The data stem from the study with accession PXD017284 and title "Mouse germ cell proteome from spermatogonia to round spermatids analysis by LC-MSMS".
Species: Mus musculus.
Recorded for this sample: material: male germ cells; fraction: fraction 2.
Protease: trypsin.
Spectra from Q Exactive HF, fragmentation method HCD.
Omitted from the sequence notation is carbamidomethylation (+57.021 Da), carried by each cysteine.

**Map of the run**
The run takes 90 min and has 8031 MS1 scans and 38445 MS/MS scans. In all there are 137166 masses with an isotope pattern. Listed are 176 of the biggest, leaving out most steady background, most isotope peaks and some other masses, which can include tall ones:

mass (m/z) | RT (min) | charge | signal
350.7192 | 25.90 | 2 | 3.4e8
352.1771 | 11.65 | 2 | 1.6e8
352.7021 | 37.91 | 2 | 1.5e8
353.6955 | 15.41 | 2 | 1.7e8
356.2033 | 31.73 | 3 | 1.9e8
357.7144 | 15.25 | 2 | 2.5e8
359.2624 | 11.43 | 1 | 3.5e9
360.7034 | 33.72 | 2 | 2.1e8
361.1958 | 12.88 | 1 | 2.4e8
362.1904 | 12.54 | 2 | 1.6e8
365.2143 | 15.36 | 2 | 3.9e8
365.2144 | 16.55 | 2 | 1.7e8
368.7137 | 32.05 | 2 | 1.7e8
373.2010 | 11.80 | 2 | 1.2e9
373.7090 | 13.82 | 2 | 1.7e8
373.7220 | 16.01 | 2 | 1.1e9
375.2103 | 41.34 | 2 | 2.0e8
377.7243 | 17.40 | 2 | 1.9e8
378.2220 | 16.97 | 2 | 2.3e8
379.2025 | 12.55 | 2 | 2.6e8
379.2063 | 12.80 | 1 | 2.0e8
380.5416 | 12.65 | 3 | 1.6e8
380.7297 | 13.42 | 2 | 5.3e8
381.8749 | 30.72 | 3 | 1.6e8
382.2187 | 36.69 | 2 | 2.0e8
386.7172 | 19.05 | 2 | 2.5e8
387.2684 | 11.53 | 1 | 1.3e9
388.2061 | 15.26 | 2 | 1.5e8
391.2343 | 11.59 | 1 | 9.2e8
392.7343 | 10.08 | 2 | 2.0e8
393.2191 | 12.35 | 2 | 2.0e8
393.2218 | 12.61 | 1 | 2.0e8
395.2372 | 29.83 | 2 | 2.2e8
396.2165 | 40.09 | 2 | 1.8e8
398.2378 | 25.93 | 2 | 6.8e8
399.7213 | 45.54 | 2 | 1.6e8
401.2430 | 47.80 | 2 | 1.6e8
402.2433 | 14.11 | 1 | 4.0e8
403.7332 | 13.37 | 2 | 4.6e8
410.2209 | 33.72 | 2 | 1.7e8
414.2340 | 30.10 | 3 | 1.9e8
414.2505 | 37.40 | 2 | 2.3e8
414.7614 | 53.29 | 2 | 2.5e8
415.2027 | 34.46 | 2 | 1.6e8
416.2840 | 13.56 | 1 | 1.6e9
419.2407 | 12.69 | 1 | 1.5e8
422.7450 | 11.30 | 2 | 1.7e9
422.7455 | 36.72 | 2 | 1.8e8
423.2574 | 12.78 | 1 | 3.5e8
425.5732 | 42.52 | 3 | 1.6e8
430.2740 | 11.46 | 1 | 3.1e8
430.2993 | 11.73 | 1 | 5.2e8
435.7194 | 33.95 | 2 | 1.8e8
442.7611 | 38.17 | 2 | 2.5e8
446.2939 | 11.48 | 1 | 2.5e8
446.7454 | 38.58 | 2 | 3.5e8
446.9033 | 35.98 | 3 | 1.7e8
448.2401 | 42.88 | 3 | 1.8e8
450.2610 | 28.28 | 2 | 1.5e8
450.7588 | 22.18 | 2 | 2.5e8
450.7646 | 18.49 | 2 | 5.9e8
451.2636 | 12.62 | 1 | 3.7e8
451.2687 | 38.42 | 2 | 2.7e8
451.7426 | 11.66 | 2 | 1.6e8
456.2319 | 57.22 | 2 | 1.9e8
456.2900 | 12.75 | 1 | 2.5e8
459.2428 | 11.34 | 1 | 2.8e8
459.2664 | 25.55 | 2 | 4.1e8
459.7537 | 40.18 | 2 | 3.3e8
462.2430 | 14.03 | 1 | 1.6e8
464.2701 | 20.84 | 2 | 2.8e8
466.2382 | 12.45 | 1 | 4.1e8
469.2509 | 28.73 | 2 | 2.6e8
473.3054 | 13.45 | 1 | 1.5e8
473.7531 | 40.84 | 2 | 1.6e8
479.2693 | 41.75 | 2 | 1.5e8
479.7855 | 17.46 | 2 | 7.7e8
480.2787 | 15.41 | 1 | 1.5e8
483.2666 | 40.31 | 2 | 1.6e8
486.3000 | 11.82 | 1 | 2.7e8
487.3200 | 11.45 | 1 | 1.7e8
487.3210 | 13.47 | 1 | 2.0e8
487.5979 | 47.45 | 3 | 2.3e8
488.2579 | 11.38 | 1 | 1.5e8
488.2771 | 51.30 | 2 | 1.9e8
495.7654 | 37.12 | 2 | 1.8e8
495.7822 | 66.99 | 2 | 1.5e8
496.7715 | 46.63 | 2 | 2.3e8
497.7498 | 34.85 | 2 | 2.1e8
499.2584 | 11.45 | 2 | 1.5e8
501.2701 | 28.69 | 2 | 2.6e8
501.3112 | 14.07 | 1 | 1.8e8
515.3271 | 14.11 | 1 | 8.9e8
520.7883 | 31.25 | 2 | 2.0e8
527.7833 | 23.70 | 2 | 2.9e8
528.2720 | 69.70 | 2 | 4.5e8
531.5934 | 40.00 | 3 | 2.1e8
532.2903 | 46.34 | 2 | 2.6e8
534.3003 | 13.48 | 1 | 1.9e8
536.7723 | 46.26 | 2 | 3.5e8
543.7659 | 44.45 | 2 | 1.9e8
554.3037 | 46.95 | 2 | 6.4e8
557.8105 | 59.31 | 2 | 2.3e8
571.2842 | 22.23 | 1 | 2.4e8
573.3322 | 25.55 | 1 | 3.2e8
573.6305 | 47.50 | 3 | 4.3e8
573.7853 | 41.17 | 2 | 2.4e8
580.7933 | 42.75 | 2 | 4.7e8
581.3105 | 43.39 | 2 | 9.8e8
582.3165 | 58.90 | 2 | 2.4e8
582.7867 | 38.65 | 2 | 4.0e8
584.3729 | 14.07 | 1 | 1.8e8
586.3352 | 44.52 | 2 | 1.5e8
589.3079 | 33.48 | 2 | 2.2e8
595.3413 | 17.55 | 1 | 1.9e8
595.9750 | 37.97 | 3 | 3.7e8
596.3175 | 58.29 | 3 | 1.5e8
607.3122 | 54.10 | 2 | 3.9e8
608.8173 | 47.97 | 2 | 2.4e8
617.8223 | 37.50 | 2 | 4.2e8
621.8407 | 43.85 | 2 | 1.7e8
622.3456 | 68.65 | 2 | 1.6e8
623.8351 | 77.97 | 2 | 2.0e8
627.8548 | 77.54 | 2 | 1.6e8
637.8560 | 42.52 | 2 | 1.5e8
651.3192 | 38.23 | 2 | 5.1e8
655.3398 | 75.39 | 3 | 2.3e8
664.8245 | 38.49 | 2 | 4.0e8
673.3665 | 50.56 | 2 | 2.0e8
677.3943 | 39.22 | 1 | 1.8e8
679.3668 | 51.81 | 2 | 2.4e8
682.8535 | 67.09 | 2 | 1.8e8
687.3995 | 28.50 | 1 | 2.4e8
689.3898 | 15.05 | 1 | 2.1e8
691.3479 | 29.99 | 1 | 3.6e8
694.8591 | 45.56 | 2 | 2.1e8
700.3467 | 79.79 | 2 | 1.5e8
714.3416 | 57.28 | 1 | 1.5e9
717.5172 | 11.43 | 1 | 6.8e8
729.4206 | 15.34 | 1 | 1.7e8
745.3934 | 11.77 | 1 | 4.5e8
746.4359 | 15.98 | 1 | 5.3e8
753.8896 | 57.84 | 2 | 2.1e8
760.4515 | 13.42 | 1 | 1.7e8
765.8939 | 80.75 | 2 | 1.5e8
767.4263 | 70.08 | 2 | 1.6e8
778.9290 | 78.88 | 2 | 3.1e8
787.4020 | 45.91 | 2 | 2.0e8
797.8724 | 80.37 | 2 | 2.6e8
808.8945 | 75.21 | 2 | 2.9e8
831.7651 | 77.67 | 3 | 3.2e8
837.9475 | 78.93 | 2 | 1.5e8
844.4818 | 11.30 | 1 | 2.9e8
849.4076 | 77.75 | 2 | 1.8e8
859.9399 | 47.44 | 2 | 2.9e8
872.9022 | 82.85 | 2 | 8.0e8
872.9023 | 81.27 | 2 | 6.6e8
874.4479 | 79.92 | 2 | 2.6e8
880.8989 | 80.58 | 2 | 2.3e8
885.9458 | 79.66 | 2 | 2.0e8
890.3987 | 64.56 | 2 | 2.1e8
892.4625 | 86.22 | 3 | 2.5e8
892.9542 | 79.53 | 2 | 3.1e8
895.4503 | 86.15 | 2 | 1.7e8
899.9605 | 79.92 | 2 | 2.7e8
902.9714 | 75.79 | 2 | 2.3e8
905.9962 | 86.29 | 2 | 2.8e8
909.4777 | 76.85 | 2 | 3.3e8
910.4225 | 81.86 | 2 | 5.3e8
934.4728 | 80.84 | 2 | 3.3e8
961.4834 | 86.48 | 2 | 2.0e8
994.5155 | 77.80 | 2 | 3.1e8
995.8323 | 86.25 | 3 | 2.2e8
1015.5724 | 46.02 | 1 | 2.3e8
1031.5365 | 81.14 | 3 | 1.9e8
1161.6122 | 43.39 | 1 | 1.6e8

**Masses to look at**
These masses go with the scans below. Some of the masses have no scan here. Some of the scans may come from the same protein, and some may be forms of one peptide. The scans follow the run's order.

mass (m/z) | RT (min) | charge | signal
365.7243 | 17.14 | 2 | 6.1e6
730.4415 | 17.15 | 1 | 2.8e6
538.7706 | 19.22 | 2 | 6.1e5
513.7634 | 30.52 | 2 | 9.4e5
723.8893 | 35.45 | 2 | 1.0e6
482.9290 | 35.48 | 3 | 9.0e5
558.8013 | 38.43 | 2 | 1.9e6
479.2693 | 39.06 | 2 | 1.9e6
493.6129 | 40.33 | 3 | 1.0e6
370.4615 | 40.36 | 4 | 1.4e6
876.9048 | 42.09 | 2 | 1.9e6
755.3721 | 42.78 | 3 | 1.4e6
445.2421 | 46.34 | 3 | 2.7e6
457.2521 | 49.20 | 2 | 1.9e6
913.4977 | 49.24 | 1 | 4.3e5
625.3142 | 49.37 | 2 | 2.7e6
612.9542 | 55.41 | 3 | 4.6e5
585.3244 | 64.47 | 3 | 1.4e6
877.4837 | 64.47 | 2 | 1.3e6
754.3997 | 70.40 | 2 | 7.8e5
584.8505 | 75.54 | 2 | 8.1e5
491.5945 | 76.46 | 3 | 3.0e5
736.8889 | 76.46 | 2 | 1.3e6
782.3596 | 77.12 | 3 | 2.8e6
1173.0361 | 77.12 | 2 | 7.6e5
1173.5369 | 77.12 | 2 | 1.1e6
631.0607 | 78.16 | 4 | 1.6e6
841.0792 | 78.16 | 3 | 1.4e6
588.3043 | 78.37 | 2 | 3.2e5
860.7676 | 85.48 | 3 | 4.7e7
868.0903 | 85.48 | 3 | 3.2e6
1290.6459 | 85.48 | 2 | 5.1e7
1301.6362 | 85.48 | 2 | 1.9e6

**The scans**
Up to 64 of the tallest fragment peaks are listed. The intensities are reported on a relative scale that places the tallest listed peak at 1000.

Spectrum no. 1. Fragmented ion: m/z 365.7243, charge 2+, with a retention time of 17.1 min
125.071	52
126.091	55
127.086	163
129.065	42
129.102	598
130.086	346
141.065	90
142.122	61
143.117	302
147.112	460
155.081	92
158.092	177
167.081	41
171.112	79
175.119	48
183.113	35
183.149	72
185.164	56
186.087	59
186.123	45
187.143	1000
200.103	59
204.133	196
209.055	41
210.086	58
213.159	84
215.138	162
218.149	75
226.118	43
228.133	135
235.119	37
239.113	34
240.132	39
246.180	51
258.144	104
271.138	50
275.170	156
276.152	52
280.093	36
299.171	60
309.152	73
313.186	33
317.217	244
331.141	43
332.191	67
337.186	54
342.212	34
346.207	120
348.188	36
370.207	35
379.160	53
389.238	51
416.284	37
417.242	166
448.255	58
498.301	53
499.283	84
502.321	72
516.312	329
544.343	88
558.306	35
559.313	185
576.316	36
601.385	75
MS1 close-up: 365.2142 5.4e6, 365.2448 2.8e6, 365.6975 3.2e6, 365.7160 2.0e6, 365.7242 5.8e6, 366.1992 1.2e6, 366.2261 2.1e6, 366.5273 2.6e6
Proposed peptides:
#1 TLVAAGAK - 99%
Fragment matches: 129.07 [internal AG], 129.10 [y1-H2O], 130.09 [y1-NH3], 143.12 [internal VA-CO], 147.11 [y1], 171.11 [internal VA], 185.16 [internal LV-CO], 187.14 [a2], 200.10 [internal AAG], 213.16 [internal LV], 215.14 [b2], 218.15 [y2], 258.14 [y3-NH3], 271.14 [internal AAGA], 275.17 [y3], 299.17 [internal VAAG], 346.21 [y4], 417.24 [y5], 499.28 [y6-NH3], 516.31 [y6]

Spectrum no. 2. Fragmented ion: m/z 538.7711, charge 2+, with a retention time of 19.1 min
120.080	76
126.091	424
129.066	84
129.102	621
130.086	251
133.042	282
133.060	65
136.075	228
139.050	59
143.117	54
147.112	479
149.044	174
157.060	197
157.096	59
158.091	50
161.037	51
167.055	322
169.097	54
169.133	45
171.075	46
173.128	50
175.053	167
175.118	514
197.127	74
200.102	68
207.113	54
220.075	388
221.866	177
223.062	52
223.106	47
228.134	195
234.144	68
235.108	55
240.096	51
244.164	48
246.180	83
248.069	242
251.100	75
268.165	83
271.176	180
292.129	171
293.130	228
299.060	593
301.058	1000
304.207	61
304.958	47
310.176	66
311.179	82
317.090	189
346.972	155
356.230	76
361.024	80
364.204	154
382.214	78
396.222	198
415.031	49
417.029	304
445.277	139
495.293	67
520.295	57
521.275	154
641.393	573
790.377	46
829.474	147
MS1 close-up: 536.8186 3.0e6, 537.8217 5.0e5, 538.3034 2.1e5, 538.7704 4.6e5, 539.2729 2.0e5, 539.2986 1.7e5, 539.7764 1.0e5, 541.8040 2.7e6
Proposed peptides:
#1 CSSTPVAQVK - 99%
Fragment matches: 129.10 [y1-H2O], 130.09 [y1-NH3], 133.04 [a1], 147.11 [y1], 220.08 [a2], 246.18 [y2], 248.07 [b2], 268.17 [internal PVA], 317.09 [b3-H2O], 356.23 [y3-H2O], 396.22 [internal PVAQ], 445.28 [y4], 495.29 [internal PVAQV], 641.39 [y6], 829.47 [y8]

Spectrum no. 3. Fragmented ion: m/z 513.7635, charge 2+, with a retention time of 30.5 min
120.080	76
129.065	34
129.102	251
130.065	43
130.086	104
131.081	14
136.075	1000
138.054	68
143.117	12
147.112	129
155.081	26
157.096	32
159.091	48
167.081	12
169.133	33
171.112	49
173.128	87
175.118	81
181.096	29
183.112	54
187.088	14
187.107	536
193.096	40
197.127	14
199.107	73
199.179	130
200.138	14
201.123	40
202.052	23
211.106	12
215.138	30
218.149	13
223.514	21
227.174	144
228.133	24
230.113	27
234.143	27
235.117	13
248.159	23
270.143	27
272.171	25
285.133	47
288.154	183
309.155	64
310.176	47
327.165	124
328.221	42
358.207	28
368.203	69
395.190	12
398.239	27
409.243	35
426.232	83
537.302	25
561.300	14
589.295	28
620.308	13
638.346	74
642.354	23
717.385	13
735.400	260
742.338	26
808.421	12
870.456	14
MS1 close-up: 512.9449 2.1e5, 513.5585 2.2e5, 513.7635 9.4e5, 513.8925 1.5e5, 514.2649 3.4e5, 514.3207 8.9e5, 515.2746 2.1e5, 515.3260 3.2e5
Proposed peptides:
#1 AGYPTQVYK - 99%
Fragment matches: 129.07 [b2], 129.10 [y1-H2O], 130.09 [y1-NH3], 136.08 [immonium Y], 147.11 [y1], 309.16 [internal PTQ-H2O], 310.18 [y2], 327.17 [internal PTQ], 368.20 [y6²⁺], 409.24 [y3], 426.23 [internal PTQV], 537.30 [y4], 589.30 [internal PTQVY], 638.35 [y5], 717.39 [y6-H2O], 735.40 [y6]

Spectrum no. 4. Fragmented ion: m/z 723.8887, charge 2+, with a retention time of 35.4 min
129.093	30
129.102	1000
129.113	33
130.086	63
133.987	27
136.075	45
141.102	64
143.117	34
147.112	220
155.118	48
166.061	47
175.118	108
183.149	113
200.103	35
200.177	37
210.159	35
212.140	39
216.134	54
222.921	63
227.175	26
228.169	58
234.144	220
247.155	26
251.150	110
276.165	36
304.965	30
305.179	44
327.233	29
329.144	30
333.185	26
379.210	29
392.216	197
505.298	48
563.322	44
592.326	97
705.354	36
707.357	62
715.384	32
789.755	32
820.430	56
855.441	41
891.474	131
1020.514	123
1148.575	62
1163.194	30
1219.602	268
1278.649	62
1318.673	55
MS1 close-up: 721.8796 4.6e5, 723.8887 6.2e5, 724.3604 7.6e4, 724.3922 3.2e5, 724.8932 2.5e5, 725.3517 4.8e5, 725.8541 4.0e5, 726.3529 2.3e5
Proposed peptides:
#1 KVAQEAIDSLSASK - 99%
Fragment matches: 129.10 [y1-H2O], 130.09 [y1-NH3], 147.11 [y1], 200.10 [internal AQ], 200.18 [a2], 210.16 [b2-H2O], 216.13 [y2-H2O], 228.17 [b2], 234.14 [y2], 305.18 [y3], 329.14 [internal AQE], 392.22 [y4], 505.30 [y5], 592.33 [y6], 707.36 [y7], 715.38 [precursor-NH3²⁺], 820.43 [y8], 855.44 [b8], 891.47 [y9], 1020.51 [y10], 1148.58 [y11], 1219.60 [y12], 1318.67 [y13]

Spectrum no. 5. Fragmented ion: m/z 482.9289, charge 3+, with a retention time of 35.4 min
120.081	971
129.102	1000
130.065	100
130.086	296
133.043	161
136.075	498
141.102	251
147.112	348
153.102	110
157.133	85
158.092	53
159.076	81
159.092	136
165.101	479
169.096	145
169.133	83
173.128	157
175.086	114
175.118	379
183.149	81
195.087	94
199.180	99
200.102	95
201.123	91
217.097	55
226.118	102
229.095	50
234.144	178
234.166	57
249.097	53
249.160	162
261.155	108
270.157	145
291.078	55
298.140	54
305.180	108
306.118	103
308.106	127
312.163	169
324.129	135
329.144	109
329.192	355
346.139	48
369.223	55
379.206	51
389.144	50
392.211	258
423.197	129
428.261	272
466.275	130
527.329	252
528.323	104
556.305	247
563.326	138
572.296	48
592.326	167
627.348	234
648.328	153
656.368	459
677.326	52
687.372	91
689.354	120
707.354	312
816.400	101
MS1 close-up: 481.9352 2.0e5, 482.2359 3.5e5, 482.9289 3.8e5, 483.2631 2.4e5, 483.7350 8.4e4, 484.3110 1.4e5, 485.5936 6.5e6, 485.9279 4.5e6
Same neutral mass as scan 4, in a different charge state and at about the same time. Recurring here: that scan's y1, y2, y3, y4, y6 and y7.
Proposed peptides:
#1 KVAQEAIDSLSASK - 99%
Fragment matches: 129.10 [y1-H2O], 130.09 [y1-NH3], 141.10 [b3-H2O²⁺], 147.11 [y1], 234.14 [y2], 305.18 [y3], 329.14 [internal AQE], 392.21 [y4], 556.31 [b5], 592.33 [y6], 627.35 [b6], 707.35 [y7]

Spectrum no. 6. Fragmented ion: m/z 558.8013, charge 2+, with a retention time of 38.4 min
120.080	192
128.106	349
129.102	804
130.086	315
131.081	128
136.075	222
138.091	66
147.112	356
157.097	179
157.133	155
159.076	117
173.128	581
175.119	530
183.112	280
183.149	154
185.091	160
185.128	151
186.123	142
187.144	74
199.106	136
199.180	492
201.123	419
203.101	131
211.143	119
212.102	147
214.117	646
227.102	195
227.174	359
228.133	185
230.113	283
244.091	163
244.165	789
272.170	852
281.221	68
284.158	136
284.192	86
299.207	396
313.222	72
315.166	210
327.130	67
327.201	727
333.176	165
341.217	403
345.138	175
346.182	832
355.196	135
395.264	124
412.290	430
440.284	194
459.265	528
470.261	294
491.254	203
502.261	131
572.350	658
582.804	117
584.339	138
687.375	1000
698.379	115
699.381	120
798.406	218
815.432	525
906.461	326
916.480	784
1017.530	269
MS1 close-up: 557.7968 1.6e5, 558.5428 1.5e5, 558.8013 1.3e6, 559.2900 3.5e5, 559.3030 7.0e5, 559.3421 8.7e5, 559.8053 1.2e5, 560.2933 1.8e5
Proposed peptides:
#1 VTTQDLIGNR - 99%
Fragment matches: 173.13 [a2], 175.12 [y1], 183.11 [b2-H2O], 201.12 [b2], 284.16 [b3-H2O], 327.13 [internal TQD-H2O], 345.14 [internal TQD], 346.18 [y3], 459.27 [y4], 470.26 [internal QDLI], 572.35 [y5], 687.38 [y6], 798.41 [y7-NH3], 815.43 [y7], 916.48 [y8], 1017.53 [y9]

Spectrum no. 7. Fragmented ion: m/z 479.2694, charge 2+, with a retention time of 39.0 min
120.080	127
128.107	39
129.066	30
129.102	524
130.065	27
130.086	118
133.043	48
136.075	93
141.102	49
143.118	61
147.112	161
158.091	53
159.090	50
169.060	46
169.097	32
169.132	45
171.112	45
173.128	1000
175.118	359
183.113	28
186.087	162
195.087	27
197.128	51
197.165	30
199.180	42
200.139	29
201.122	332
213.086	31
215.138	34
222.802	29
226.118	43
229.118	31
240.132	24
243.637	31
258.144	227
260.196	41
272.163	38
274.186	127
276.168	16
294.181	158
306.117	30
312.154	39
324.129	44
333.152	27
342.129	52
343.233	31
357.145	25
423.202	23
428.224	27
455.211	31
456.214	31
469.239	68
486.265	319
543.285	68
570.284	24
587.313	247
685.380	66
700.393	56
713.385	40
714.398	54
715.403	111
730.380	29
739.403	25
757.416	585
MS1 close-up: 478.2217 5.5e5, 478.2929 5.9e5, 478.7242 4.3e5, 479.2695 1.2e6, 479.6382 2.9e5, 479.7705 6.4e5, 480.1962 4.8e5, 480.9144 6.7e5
Proposed peptides:
#1 SLGLTPVDR - 99%
Fragment matches: 143.12 [internal LG-CO], 158.09 [y1-NH3], 169.13 [internal PV-CO], 171.11 [internal LG], 173.13 [a2], 175.12 [y1], 183.11 [b2-H2O], 197.13 [internal PV], 201.12 [b2], 215.14 [internal LT], 240.13 [b3-H2O], 243.64 [y4²⁺], 258.14 [b3], 312.15 [internal PVD], 469.24 [y4-NH3], 486.27 [y4], 570.28 [y5-NH3], 587.31 [y5], 700.39 [y6], 739.40 [y7-H2O], 757.42 [y7]

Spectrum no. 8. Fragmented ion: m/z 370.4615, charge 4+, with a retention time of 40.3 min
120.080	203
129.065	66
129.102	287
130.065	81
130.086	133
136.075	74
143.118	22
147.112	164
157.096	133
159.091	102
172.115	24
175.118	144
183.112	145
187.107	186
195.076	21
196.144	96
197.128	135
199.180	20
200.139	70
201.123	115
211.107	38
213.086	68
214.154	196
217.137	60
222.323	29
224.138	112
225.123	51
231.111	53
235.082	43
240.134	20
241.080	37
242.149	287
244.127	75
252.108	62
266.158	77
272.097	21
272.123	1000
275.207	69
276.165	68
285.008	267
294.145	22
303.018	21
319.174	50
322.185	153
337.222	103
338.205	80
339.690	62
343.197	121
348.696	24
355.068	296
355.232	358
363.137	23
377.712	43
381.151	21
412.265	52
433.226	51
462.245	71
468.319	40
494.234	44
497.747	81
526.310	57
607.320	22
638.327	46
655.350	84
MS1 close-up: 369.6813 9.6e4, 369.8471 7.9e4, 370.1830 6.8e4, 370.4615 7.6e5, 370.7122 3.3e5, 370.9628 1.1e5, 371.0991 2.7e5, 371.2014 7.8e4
Proposed peptides:
#1 QLLLQEVENHKK - 99%
Fragment matches: 129.10 [y1-H2O], 130.09 [y1-NH3], 147.11 [y1], 214.15 [a2], 224.14 [b2-H2O], 225.12 [b2-NH3], 242.15 [b2], 275.21 [y2], 319.17 [y5-H2O²⁺], 337.22 [b3-H2O], 338.21 [b3-NH3], 355.23 [b3], 363.14 [internal ENH-H2O], 377.71 [y6²⁺], 381.15 [internal ENH], 412.27 [y3], 433.23 [y7-H2O²⁺], 468.32 [b4], 497.75 [y8-NH3²⁺], 526.31 [y4], 638.33 [y5-NH3], 655.35 [y5]

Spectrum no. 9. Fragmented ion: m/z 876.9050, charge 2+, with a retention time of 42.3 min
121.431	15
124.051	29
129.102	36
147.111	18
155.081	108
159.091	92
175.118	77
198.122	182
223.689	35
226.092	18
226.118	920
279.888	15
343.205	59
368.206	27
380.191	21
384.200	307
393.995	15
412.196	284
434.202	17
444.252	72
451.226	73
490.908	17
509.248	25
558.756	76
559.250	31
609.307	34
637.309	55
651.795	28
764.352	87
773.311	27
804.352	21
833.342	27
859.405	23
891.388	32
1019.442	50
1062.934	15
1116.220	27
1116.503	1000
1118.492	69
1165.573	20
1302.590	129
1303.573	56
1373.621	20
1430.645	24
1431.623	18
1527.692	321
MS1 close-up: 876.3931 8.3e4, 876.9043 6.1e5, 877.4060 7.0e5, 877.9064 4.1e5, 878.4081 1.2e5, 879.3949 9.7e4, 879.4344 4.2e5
Proposed peptides:
#1 PQPGAWPGASCAETPAR - 99%
Fragment matches: 155.08 [internal PG], 159.09 [immonium W], 175.12 [y1], 198.12 [a2], 226.12 [b2], 343.21 [y3], 380.19 [b4], 412.20 [internal PGAW], 434.20 [b5-NH3], 444.25 [y4], 451.23 [b5], 509.25 [internal PGAWP], 558.76 [y11²⁺], 609.31 [a6], 637.31 [b6], 651.80 [y12²⁺], 764.35 [y15²⁺], 804.35 [y7], 891.39 [y8], 1019.44 [y10], 1116.50 [y11], 1302.59 [y12], 1373.62 [y13], 1430.65 [y14], 1527.69 [y15]

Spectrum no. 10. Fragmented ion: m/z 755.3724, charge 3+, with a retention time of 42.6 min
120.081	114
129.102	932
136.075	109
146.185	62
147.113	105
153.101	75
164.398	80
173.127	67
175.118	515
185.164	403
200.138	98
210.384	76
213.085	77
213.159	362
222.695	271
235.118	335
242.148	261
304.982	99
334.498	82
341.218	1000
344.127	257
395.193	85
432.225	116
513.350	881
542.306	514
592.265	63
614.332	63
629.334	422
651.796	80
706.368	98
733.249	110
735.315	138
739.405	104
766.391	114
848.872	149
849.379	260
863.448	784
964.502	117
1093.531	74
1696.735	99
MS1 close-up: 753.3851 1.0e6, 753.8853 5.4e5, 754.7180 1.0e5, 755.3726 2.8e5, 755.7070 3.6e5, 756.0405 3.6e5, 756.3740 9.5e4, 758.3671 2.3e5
Proposed peptides:
#1 VLQVKPMDMEETPHSPQAAR - 99%
Fragment matches: 175.12 [y1], 185.16 [a2], 213.16 [b2], 235.12 [internal PH], 242.15 [internal LQ], 341.22 [b3], 344.13 [internal PMD], 432.23 [y8²⁺], 542.31 [y5], 629.33 [y6], 733.25 [internal PMDMEE], 766.39 [y7], 848.87 [y15²⁺], 849.38 [y15²⁺+i], 863.45 [y8], 964.50 [y9], 1093.53 [y10], 1696.74 [y15]

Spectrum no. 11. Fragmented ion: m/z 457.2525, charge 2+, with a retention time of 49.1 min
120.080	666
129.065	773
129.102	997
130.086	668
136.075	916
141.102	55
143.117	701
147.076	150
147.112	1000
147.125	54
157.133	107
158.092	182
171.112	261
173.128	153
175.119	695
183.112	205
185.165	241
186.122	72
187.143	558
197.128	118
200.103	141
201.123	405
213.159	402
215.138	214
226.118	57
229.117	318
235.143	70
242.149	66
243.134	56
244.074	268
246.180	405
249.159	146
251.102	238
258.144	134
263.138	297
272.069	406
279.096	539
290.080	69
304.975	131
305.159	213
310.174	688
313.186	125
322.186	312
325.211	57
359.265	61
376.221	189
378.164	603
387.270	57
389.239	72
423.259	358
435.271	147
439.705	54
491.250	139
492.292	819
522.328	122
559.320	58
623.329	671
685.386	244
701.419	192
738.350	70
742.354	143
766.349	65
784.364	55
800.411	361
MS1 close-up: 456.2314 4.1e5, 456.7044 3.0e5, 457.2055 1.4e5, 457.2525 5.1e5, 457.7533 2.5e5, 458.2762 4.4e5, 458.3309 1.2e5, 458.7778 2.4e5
Proposed peptides:
#1 IDYVLYK - 99%
Fragment matches: 129.10 [y1-H2O], 130.09 [y1-NH3], 136.08 [immonium Y], 147.11 [y1], 201.12 [a2], 229.12 [b2], 310.17 [y2], 376.22 [internal YVL], 378.16 [internal DYV], 423.26 [y3], 491.25 [b4], 522.33 [y4], 685.39 [y5], 800.41 [y6]

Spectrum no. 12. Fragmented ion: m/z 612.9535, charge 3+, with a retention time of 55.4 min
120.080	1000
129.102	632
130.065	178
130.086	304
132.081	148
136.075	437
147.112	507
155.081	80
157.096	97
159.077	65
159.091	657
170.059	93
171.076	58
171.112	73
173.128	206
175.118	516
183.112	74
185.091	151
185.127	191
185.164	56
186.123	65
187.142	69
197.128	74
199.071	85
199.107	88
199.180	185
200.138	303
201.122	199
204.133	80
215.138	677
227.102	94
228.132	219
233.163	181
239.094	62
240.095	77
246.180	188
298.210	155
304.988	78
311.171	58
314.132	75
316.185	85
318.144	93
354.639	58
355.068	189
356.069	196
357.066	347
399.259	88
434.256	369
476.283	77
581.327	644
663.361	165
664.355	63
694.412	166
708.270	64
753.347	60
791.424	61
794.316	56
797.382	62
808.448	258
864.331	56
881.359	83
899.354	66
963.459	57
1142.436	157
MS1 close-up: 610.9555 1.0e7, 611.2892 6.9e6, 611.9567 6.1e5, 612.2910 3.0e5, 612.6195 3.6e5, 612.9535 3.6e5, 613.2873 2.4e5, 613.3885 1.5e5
Proposed peptides:
#1 WGAHGTDSSENIFSTVK via the M+1 peak - 90%
Fragment matches: 120.08 [immonium F], 129.10 [y1-H2O], 130.09 [y1-NH3], 147.11 [y1], 159.09 [immonium W], 246.18 [y2], 434.26 [y4], 581.33 [y5], 694.41 [y6], 791.42 [y7-NH3], 794.32 [b8-H2O], 808.45 [y7], 881.36 [b9-H2O], 899.35 [b9], 1142.44 [b11]

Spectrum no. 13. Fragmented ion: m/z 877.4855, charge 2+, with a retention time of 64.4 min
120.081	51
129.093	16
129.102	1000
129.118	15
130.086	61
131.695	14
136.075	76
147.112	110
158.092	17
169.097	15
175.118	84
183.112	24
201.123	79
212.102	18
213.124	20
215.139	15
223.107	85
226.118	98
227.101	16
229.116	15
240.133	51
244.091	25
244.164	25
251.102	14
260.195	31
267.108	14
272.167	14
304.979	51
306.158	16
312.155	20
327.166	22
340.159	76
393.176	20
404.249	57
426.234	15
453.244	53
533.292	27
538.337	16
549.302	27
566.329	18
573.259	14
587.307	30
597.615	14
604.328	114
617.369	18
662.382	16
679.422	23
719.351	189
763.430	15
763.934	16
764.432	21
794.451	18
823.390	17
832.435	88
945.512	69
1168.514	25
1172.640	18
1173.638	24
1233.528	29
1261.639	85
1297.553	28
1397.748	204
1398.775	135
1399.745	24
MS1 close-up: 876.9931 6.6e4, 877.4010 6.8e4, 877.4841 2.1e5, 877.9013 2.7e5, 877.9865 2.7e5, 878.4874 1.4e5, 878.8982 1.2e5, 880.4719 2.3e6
Proposed peptides:
#1 DLKPQNLLIN[+0.9840]AEGSIK - 99%
Fragment matches: 129.10 [y1-H2O], 130.09 [y1-NH3], 147.11 [y1], 201.12 [a2], 229.12 [b2], 260.20 [y2], 340.16 [internal PQN], 404.25 [y4], 453.24 [internal PQNL], 533.29 [y5], 566.33 [internal PQNLL], 587.31 [y6-NH3], 604.33 [y6], 719.35 [y7], 763.43 [y14²⁺], 763.93 [y14²⁺+i], 764.43 [y14²⁺+2i], 832.44 [y8], 945.51 [y9], 1172.64 [y11], 1173.64 [y11+i], 1397.75 [y13]

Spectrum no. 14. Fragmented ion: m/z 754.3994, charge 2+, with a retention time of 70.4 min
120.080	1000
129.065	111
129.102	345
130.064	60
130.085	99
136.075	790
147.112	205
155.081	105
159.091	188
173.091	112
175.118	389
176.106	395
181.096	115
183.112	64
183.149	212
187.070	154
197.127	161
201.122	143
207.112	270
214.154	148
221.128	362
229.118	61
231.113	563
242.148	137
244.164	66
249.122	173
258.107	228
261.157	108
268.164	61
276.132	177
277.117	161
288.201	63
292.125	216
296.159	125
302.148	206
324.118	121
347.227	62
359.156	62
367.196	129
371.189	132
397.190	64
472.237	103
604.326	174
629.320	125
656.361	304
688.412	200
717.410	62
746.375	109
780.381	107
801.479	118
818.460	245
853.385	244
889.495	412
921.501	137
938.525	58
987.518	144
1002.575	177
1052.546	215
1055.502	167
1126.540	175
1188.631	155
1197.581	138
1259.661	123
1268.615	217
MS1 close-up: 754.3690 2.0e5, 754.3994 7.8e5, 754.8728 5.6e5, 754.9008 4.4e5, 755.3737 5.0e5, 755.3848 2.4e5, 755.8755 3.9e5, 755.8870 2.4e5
Proposed peptides:
#1 FTAGEIATIQELSK - 99%
Fragment matches: 120.08 [immonium F], 129.10 [y1-H2O], 130.09 [y1-NH3], 147.11 [y1], 221.13 [a2], 231.11 [b2-H2O], 249.12 [b2], 258.11 [internal AGE], 302.15 [b3-H2O], 347.23 [y3], 359.16 [internal TAGE], 371.19 [internal IQE], 472.24 [internal TIQE], 604.33 [y5], 717.41 [y6], 818.46 [y7], 889.50 [y8], 1002.58 [y9], 1188.63 [y11], 1259.66 [y12]

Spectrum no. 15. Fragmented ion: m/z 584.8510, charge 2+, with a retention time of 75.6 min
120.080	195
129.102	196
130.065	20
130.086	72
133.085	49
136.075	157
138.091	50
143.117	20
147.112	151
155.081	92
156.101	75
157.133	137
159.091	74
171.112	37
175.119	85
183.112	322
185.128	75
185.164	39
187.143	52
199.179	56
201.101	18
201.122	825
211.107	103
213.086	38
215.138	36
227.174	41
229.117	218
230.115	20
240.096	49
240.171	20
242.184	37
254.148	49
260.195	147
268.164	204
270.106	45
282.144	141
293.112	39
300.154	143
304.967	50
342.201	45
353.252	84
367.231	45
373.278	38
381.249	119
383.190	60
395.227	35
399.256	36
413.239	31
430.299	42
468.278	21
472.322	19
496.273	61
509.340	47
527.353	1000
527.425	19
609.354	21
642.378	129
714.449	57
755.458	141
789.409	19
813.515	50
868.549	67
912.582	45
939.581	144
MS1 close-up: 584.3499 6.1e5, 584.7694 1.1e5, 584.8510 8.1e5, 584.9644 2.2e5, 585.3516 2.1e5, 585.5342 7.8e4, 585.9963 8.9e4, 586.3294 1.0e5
Proposed peptides:
#1 EVALLDPGLLK via the M+1 peak - 99%
Fragment matches: 129.10 [y1-H2O], 130.09 [y1-NH3], 143.12 [internal VA-CO], 147.11 [y1], 155.08 [internal PG], 157.13 [internal AL-CO], 171.11 [internal VA], 185.13 [internal AL], 199.18 [internal LL-CO], 201.12 [a2], 211.11 [b2-H2O], 213.09 [internal DP], 227.17 [internal LL], 229.12 [b2], 242.18 [y2-H2O], 260.20 [y2], 268.16 [internal PGL], 270.11 [internal DPG], 282.14 [b3-H2O], 300.15 [b3], 342.20 [internal LLD], 373.28 [y3], 381.25 [internal PGLL], 383.19 [internal LDPG], 395.23 [b4-H2O], 413.24 [b4], 430.30 [y4], 527.35 [y5], 642.38 [y6], 755.46 [y7], 868.55 [y8], 939.58 [y9]

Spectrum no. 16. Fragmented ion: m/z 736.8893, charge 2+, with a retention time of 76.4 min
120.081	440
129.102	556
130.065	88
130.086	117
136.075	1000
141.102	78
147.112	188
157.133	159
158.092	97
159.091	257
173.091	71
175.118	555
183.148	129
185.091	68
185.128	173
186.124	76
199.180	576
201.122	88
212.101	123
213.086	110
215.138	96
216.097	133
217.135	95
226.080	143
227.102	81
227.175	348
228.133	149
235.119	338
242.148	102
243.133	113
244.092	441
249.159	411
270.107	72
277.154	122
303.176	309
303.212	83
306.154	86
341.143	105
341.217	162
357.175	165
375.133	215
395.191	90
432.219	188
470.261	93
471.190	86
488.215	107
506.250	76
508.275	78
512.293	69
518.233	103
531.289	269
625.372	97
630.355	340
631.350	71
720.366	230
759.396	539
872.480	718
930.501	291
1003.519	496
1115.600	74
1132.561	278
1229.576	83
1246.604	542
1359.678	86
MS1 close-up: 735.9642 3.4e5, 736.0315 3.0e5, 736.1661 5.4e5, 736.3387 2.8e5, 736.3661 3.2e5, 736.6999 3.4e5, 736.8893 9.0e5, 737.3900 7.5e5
Proposed peptides:
#1 ILNEMLEVVEQR - 99%
Fragment matches: 158.09 [y1-NH3], 175.12 [y1], 199.18 [a2], 215.14 [internal LE-CO], 216.10 [internal NE-CO], 226.08 [internal NE-H2O], 227.18 [b2], 228.13 [internal LN], 243.13 [internal LE], 244.09 [internal NE], 303.18 [y2], 341.22 [b3], 357.18 [internal LNE], 375.13 [internal NEM], 432.22 [y3], 470.26 [b4], 488.22 [internal LNEM], 531.29 [y4], 630.36 [y5], 759.40 [y6], 872.48 [y7], 1003.52 [y8], 1132.56 [y9], 1229.58 [y10-NH3], 1246.60 [y10], 1359.68 [y11]

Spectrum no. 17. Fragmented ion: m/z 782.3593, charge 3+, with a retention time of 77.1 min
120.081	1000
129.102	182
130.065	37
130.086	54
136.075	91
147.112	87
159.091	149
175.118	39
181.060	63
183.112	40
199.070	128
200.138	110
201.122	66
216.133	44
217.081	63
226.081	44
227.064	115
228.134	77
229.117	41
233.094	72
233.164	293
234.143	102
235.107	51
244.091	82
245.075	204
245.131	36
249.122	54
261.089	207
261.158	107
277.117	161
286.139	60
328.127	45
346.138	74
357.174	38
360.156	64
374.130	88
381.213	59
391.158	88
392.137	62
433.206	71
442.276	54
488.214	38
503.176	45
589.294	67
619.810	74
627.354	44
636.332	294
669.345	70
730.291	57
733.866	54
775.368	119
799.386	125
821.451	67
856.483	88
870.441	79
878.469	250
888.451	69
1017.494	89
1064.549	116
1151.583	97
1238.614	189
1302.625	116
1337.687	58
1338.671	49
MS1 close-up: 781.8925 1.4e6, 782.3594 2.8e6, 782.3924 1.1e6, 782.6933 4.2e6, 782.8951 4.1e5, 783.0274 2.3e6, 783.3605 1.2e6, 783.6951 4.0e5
Proposed peptides:
#1 EDFENIMEVSSWGGKPSAFSK - 99%
Fragment matches: 120.08 [immonium F], 129.10 [y1-H2O], 130.09 [y1-NH3], 147.11 [y1], 159.09 [immonium W], 200.14 [internal NI-CO], 201.12 [internal EV-CO], 216.13 [y2-H2O], 217.08 [a2], 226.08 [internal EN-H2O], 227.06 [b2-H2O], 228.13 [internal NI], 229.12 [internal EV], 233.09 [internal ME-CO], 234.14 [y2], 235.11 [internal FS], 244.09 [internal EN], 245.08 [b2], 245.13 [internal IM], 249.12 [internal FE-CO], 261.09 [internal ME], 277.12 [internal FE], 357.17 [internal ENI], 360.16 [internal MEV], 374.13 [b3-H2O], 381.21 [y3], 391.16 [internal FEN], 488.21 [internal ENIM], 503.18 [b4-H2O], 619.81 [y12²⁺], 636.33 [y6], 669.35 [y13²⁺], 733.87 [y14²⁺], 799.39 [y15²⁺], 821.45 [y8], 878.47 [y9], 1064.55 [y10], 1151.58 [y11], 1238.61 [y12], 1337.69 [y13]
Apparently also in the isolation window: FLGDIEIWNQAEK/2 at m/z 781.89, with 261.16 [b2], 433.21 [b4], 589.29 [y5], 775.37 [y6], 888.45 [y7], 1017.49 [y8], 1302.63 [y11]

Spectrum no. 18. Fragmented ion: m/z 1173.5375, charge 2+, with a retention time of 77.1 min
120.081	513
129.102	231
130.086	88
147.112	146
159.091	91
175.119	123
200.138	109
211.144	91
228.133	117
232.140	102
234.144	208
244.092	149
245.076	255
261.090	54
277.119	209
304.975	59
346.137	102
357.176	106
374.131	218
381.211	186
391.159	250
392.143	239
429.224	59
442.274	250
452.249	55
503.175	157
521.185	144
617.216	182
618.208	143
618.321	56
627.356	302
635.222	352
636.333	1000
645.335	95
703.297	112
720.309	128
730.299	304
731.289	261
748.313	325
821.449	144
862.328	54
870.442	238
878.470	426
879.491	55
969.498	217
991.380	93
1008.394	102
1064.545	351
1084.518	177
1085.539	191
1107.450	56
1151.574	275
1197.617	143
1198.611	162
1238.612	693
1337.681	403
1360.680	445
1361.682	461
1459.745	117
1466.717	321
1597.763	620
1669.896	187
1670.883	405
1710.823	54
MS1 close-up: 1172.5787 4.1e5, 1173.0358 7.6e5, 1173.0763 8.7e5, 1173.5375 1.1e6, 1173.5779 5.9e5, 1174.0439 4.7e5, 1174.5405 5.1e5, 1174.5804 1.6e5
Proposed peptides:
#1 EDFENIMEVSSWGGKPSAFSK via the M+1 peak - 99%
Fragment matches: 120.08 [immonium F], 129.10 [y1-H2O], 130.09 [y1-NH3], 147.11 [y1], 159.09 [immonium W], 200.14 [internal NI-CO], 228.13 [internal NI], 234.14 [y2], 244.09 [internal EN], 245.08 [b2], 261.09 [internal ME], 277.12 [internal FE], 357.18 [internal ENI], 374.13 [b3-H2O], 381.21 [y3], 391.16 [internal FEN], 392.14 [b3], 429.22 [internal WGGK], 452.25 [y4], 503.18 [b4-H2O], 521.19 [b4], 617.22 [b5-H2O], 618.21 [b5-NH3], 618.32 [y6-H2O], 635.22 [b5], 636.33 [y6], 730.30 [b6-H2O], 731.29 [b6-NH3], 748.31 [b6], 821.45 [y8], 862.33 [b7-NH3], 878.47 [y9], 1008.39 [b8], 1064.55 [y10], 1151.57 [y11], 1238.61 [y12], 1337.68 [y13], 1466.72 [y14], 1597.76 [y15]

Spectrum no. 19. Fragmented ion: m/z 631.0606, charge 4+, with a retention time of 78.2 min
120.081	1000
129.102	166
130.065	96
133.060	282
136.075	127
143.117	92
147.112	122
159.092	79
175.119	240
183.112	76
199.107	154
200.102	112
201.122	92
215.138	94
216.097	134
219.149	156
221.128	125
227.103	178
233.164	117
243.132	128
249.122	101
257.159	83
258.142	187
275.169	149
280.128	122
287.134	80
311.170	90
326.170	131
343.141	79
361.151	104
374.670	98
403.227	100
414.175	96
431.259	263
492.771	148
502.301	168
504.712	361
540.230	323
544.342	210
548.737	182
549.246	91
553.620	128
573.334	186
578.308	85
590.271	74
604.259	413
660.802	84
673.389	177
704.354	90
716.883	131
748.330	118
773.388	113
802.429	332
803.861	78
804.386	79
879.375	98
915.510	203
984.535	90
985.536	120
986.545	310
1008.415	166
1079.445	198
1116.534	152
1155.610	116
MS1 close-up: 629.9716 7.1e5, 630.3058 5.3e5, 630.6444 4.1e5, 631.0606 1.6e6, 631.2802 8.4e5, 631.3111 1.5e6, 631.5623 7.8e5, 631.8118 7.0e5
Proposed peptides:
#1 VHAHSSEMEAQLSQALEELGVQK - 99%
Fragment matches: 129.10 [y1-H2O], 147.11 [y1], 257.16 [y2-H2O], 258.14 [y2-NH3], 275.17 [y2], 287.13 [internal SQA], 374.67 [b7²⁺], 431.26 [y4], 504.71 [b9²⁺], 540.23 [b10²⁺], 544.34 [y5], 604.26 [b11²⁺], 660.80 [b12²⁺], 673.39 [y6], 748.33 [b7], 802.43 [y7], 803.86 [b15²⁺], 879.38 [b8], 915.51 [y8], 986.55 [y9], 1008.42 [b9], 1079.45 [b10]

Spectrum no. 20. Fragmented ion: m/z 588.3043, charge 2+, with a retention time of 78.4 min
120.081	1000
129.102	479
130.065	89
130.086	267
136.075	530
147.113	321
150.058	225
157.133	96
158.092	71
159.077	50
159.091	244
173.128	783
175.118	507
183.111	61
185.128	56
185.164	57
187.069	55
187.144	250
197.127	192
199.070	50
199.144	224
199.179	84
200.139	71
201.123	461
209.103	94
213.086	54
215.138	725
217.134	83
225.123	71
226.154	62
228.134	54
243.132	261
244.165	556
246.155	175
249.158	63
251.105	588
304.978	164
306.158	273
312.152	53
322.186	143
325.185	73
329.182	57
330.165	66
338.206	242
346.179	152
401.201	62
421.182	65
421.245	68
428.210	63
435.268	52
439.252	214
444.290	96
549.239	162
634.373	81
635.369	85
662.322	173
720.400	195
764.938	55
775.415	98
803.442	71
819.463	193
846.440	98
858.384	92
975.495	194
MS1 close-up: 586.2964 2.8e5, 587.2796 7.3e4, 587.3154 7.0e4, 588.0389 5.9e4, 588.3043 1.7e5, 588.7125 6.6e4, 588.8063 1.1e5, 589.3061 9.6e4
Proposed peptides:
#1 SLEALLQDMR - 99%
Fragment matches: 158.09 [y1-NH3], 173.13 [a2], 175.12 [y1], 183.11 [b2-H2O], 201.12 [b2], 306.16 [y2], 312.15 [b3-H2O], 330.17 [b3], 401.20 [b4], 421.18 [y3], 549.24 [y4], 662.32 [y5], 775.42 [y6], 846.44 [y7], 975.50 [y8]

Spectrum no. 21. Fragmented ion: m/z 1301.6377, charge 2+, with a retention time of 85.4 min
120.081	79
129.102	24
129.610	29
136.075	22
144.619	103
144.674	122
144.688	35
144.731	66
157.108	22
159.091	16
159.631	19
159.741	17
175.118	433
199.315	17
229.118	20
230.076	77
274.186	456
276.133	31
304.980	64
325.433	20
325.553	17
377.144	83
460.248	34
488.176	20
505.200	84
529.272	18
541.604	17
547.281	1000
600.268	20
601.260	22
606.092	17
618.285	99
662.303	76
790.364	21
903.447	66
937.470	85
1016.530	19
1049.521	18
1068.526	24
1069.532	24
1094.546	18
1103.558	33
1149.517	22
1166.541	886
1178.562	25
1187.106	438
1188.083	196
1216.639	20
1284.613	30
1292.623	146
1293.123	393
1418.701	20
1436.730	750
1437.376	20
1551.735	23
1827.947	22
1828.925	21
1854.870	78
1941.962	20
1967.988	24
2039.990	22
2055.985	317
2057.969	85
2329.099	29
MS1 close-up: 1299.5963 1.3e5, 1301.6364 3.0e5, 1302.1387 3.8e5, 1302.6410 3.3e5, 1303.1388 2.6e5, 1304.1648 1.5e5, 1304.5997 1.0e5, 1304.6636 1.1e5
Proposed peptides:
#1 NDFQLIGIQDGYLSLLQDSGEVR plus a sodium ion in place of a proton (+21.982 Da), site not determined - 90%
Fragment matches: 120.08 [immonium F], 136.08 [immonium Y], 157.11 [y1-H2O], 175.12 [y1], 229.12 [internal EV], 230.08 [b2], 274.19 [y2], 276.13 [internal FQ], 377.14 [b3], 460.25 [y4], 488.18 [b4-NH3], 505.20 [b4], 529.27 [y5-H2O], 547.28 [y5], 600.27 [b5-H2O], 601.26 [b5-NH3], 618.29 [b5], 662.30 [y6], 790.36 [y7], 903.45 [y8], 1016.53 [y9], 1103.56 [y10], 1149.52 [b10-NH3], 1166.54 [b10], 1187.11 [y21²⁺], 1216.64 [y11], 1292.62 [precursor-H2O²⁺], 1293.12 [precursor-NH3²⁺], 1436.73 [y13], 1854.87 [y17-NH3], 2055.99 [b18], 2329.10 [b21]

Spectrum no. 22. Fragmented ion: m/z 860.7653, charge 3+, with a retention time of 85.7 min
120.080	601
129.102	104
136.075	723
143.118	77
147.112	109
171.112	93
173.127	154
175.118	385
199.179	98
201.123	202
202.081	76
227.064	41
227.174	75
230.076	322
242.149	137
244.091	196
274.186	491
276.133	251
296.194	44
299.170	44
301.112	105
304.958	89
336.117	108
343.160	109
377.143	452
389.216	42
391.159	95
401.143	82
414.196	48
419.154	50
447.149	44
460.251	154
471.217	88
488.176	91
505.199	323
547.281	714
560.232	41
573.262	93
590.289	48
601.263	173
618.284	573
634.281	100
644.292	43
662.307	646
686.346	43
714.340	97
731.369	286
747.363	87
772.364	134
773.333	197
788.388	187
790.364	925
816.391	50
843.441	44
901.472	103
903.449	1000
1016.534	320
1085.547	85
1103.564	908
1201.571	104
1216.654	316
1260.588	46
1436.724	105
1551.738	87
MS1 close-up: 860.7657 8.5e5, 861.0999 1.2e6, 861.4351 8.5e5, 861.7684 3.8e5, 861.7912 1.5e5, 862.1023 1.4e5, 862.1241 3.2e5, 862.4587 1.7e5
Against scan 21, the neutral mass is about 21.99 Da lighter. Recurring here: that scan's y5, y6, y7, y8, y9, y10, y11 and y13.
Proposed peptides:
#1 NDFQLIGIQDGYLSLLQDSGEVR - 99%
Fragment matches: 120.08 [immonium F], 136.08 [immonium Y], 143.12 [internal IG-CO], 171.11 [internal IG], 173.13 [internal LS-CO], 175.12 [y1], 199.18 [internal LI-CO], 201.12 [internal LS], 202.08 [a2], 227.17 [internal LI], 230.08 [b2], 242.15 [internal QL], 244.09 [internal QD], 274.19 [y2], 276.13 [internal FQ], 299.17 [internal GIQ], 301.11 [internal QDG], 336.12 [internal DGY], 377.14 [b3], 389.22 [internal FQL], 391.16 [internal DFQ], 414.20 [internal GIQD], 460.25 [y4], 488.18 [b4-NH3], 505.20 [b4], 547.28 [y5], 590.29 [a5], 601.26 [b5-NH3], 618.28 [b5], 644.29 [y6-H2O], 662.31 [y6], 714.34 [b6-NH3], 731.37 [b6], 773.33 [y7-NH3], 788.39 [b7], 790.36 [y7], 901.47 [b8], 903.45 [y8], 1016.53 [y9], 1085.55 [y10-H2O], 1103.56 [y10], 1201.57 [b11], 1216.65 [y11], 1436.72 [y13]

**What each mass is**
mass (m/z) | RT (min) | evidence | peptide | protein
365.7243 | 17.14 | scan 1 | TLVAAGAK | Wdr76
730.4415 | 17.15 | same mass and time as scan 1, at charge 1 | TLVAAGAK | Wdr76
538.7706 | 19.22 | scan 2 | CSSTPVAQVK | Rbm33
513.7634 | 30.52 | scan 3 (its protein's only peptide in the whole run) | AGYPTQVYK | Sipa1l3 (rests on one peptide)
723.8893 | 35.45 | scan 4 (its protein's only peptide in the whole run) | KVAQEAIDSLSASK | Dstyk (rests on one peptide)
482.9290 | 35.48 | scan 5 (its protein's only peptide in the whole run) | KVAQEAIDSLSASK | Dstyk (rests on one peptide)
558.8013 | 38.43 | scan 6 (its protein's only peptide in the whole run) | VTTQDLIGNR | Dop1a (rests on one peptide)
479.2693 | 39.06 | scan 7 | SLGLTPVDR | Mical3
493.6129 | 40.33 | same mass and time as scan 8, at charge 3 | QLLLQEVENHKK | Bnip1
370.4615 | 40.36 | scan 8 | QLLLQEVENHKK | Bnip1
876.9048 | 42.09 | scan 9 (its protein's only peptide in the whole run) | PQPGAWPGASCAETPAR | Otulin (rests on one peptide)
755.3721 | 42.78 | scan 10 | VLQVKPMDMEETPHSPQAAR | Rbm33
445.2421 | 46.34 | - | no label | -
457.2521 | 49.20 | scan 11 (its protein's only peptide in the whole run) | IDYVLYK | Smpd2 (rests on one peptide)
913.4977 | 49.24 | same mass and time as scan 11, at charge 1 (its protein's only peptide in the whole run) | IDYVLYK | Smpd2 (rests on one peptide)
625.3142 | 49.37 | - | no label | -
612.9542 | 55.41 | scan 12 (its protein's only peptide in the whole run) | WGAHGTDSSENIFSTVK via the M+1 peak | Iftap (rests on one peptide)
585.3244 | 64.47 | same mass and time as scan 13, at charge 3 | DLKPQNLLIN[+0.9840]AEGSIK | Cdk2
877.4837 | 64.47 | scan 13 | DLKPQNLLIN[+0.9840]AEGSIK | Cdk2
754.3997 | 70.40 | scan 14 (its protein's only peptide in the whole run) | FTAGEIATIQELSK | Iftap (rests on one peptide)
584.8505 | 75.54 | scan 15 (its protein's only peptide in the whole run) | EVALLDPGLLK via the M+1 peak | Topaz1 (rests on one peptide)
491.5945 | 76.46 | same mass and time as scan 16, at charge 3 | ILNEMLEVVEQR | Mical3
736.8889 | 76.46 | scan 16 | ILNEMLEVVEQR | Mical3
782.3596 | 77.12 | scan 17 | EDFENIMEVSSWGGKPSAFSK | Rfc1
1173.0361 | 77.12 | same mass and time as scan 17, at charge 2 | EDFENIMEVSSWGGKPSAFSK | Rfc1
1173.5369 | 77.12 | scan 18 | EDFENIMEVSSWGGKPSAFSK via the M+1 peak | Rfc1
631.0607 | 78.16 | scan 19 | VHAHSSEMEAQLSQALEELGVQK | Mad1l1
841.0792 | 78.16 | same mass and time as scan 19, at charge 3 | VHAHSSEMEAQLSQALEELGVQK | Mad1l1
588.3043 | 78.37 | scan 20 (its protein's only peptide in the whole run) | SLEALLQDMR | Vrk3 (rests on one peptide)
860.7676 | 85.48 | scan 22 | NDFQLIGIQDGYLSLLQDSGEVR | Eif5a
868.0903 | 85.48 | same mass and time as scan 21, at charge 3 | NDFQLIGIQDGYLSLLQDSGEVR + a sodium ion in place of a proton (+21.982 Da) (site open) | Eif5a
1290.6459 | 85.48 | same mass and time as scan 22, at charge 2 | NDFQLIGIQDGYLSLLQDSGEVR | Eif5a
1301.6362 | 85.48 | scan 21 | NDFQLIGIQDGYLSLLQDSGEVR plus a sodium ion in place of a proton (+21.982 Da), site not determined | Eif5a

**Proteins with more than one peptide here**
- Scans 2 and 10: 2 peptides of RNA-binding protein 33 (Rbm33, Q9CXK9). These scans cover residues 777-786 and 988-1007 of its 1231 residues.
- Scans 7 and 16: 2 peptides of [F-actin]-monooxygenase MICAL3 (Mical3, Q8CJ19). These scans cover residues 1335-1343 and 1947-1958 of its 1993 residues.
- Scans 12 and 14: 2 peptides of Intraflagellar transport-associated protein (Iftap, Q9CQI4). These scans cover residues 51-67 and 216-229 of its 244 residues.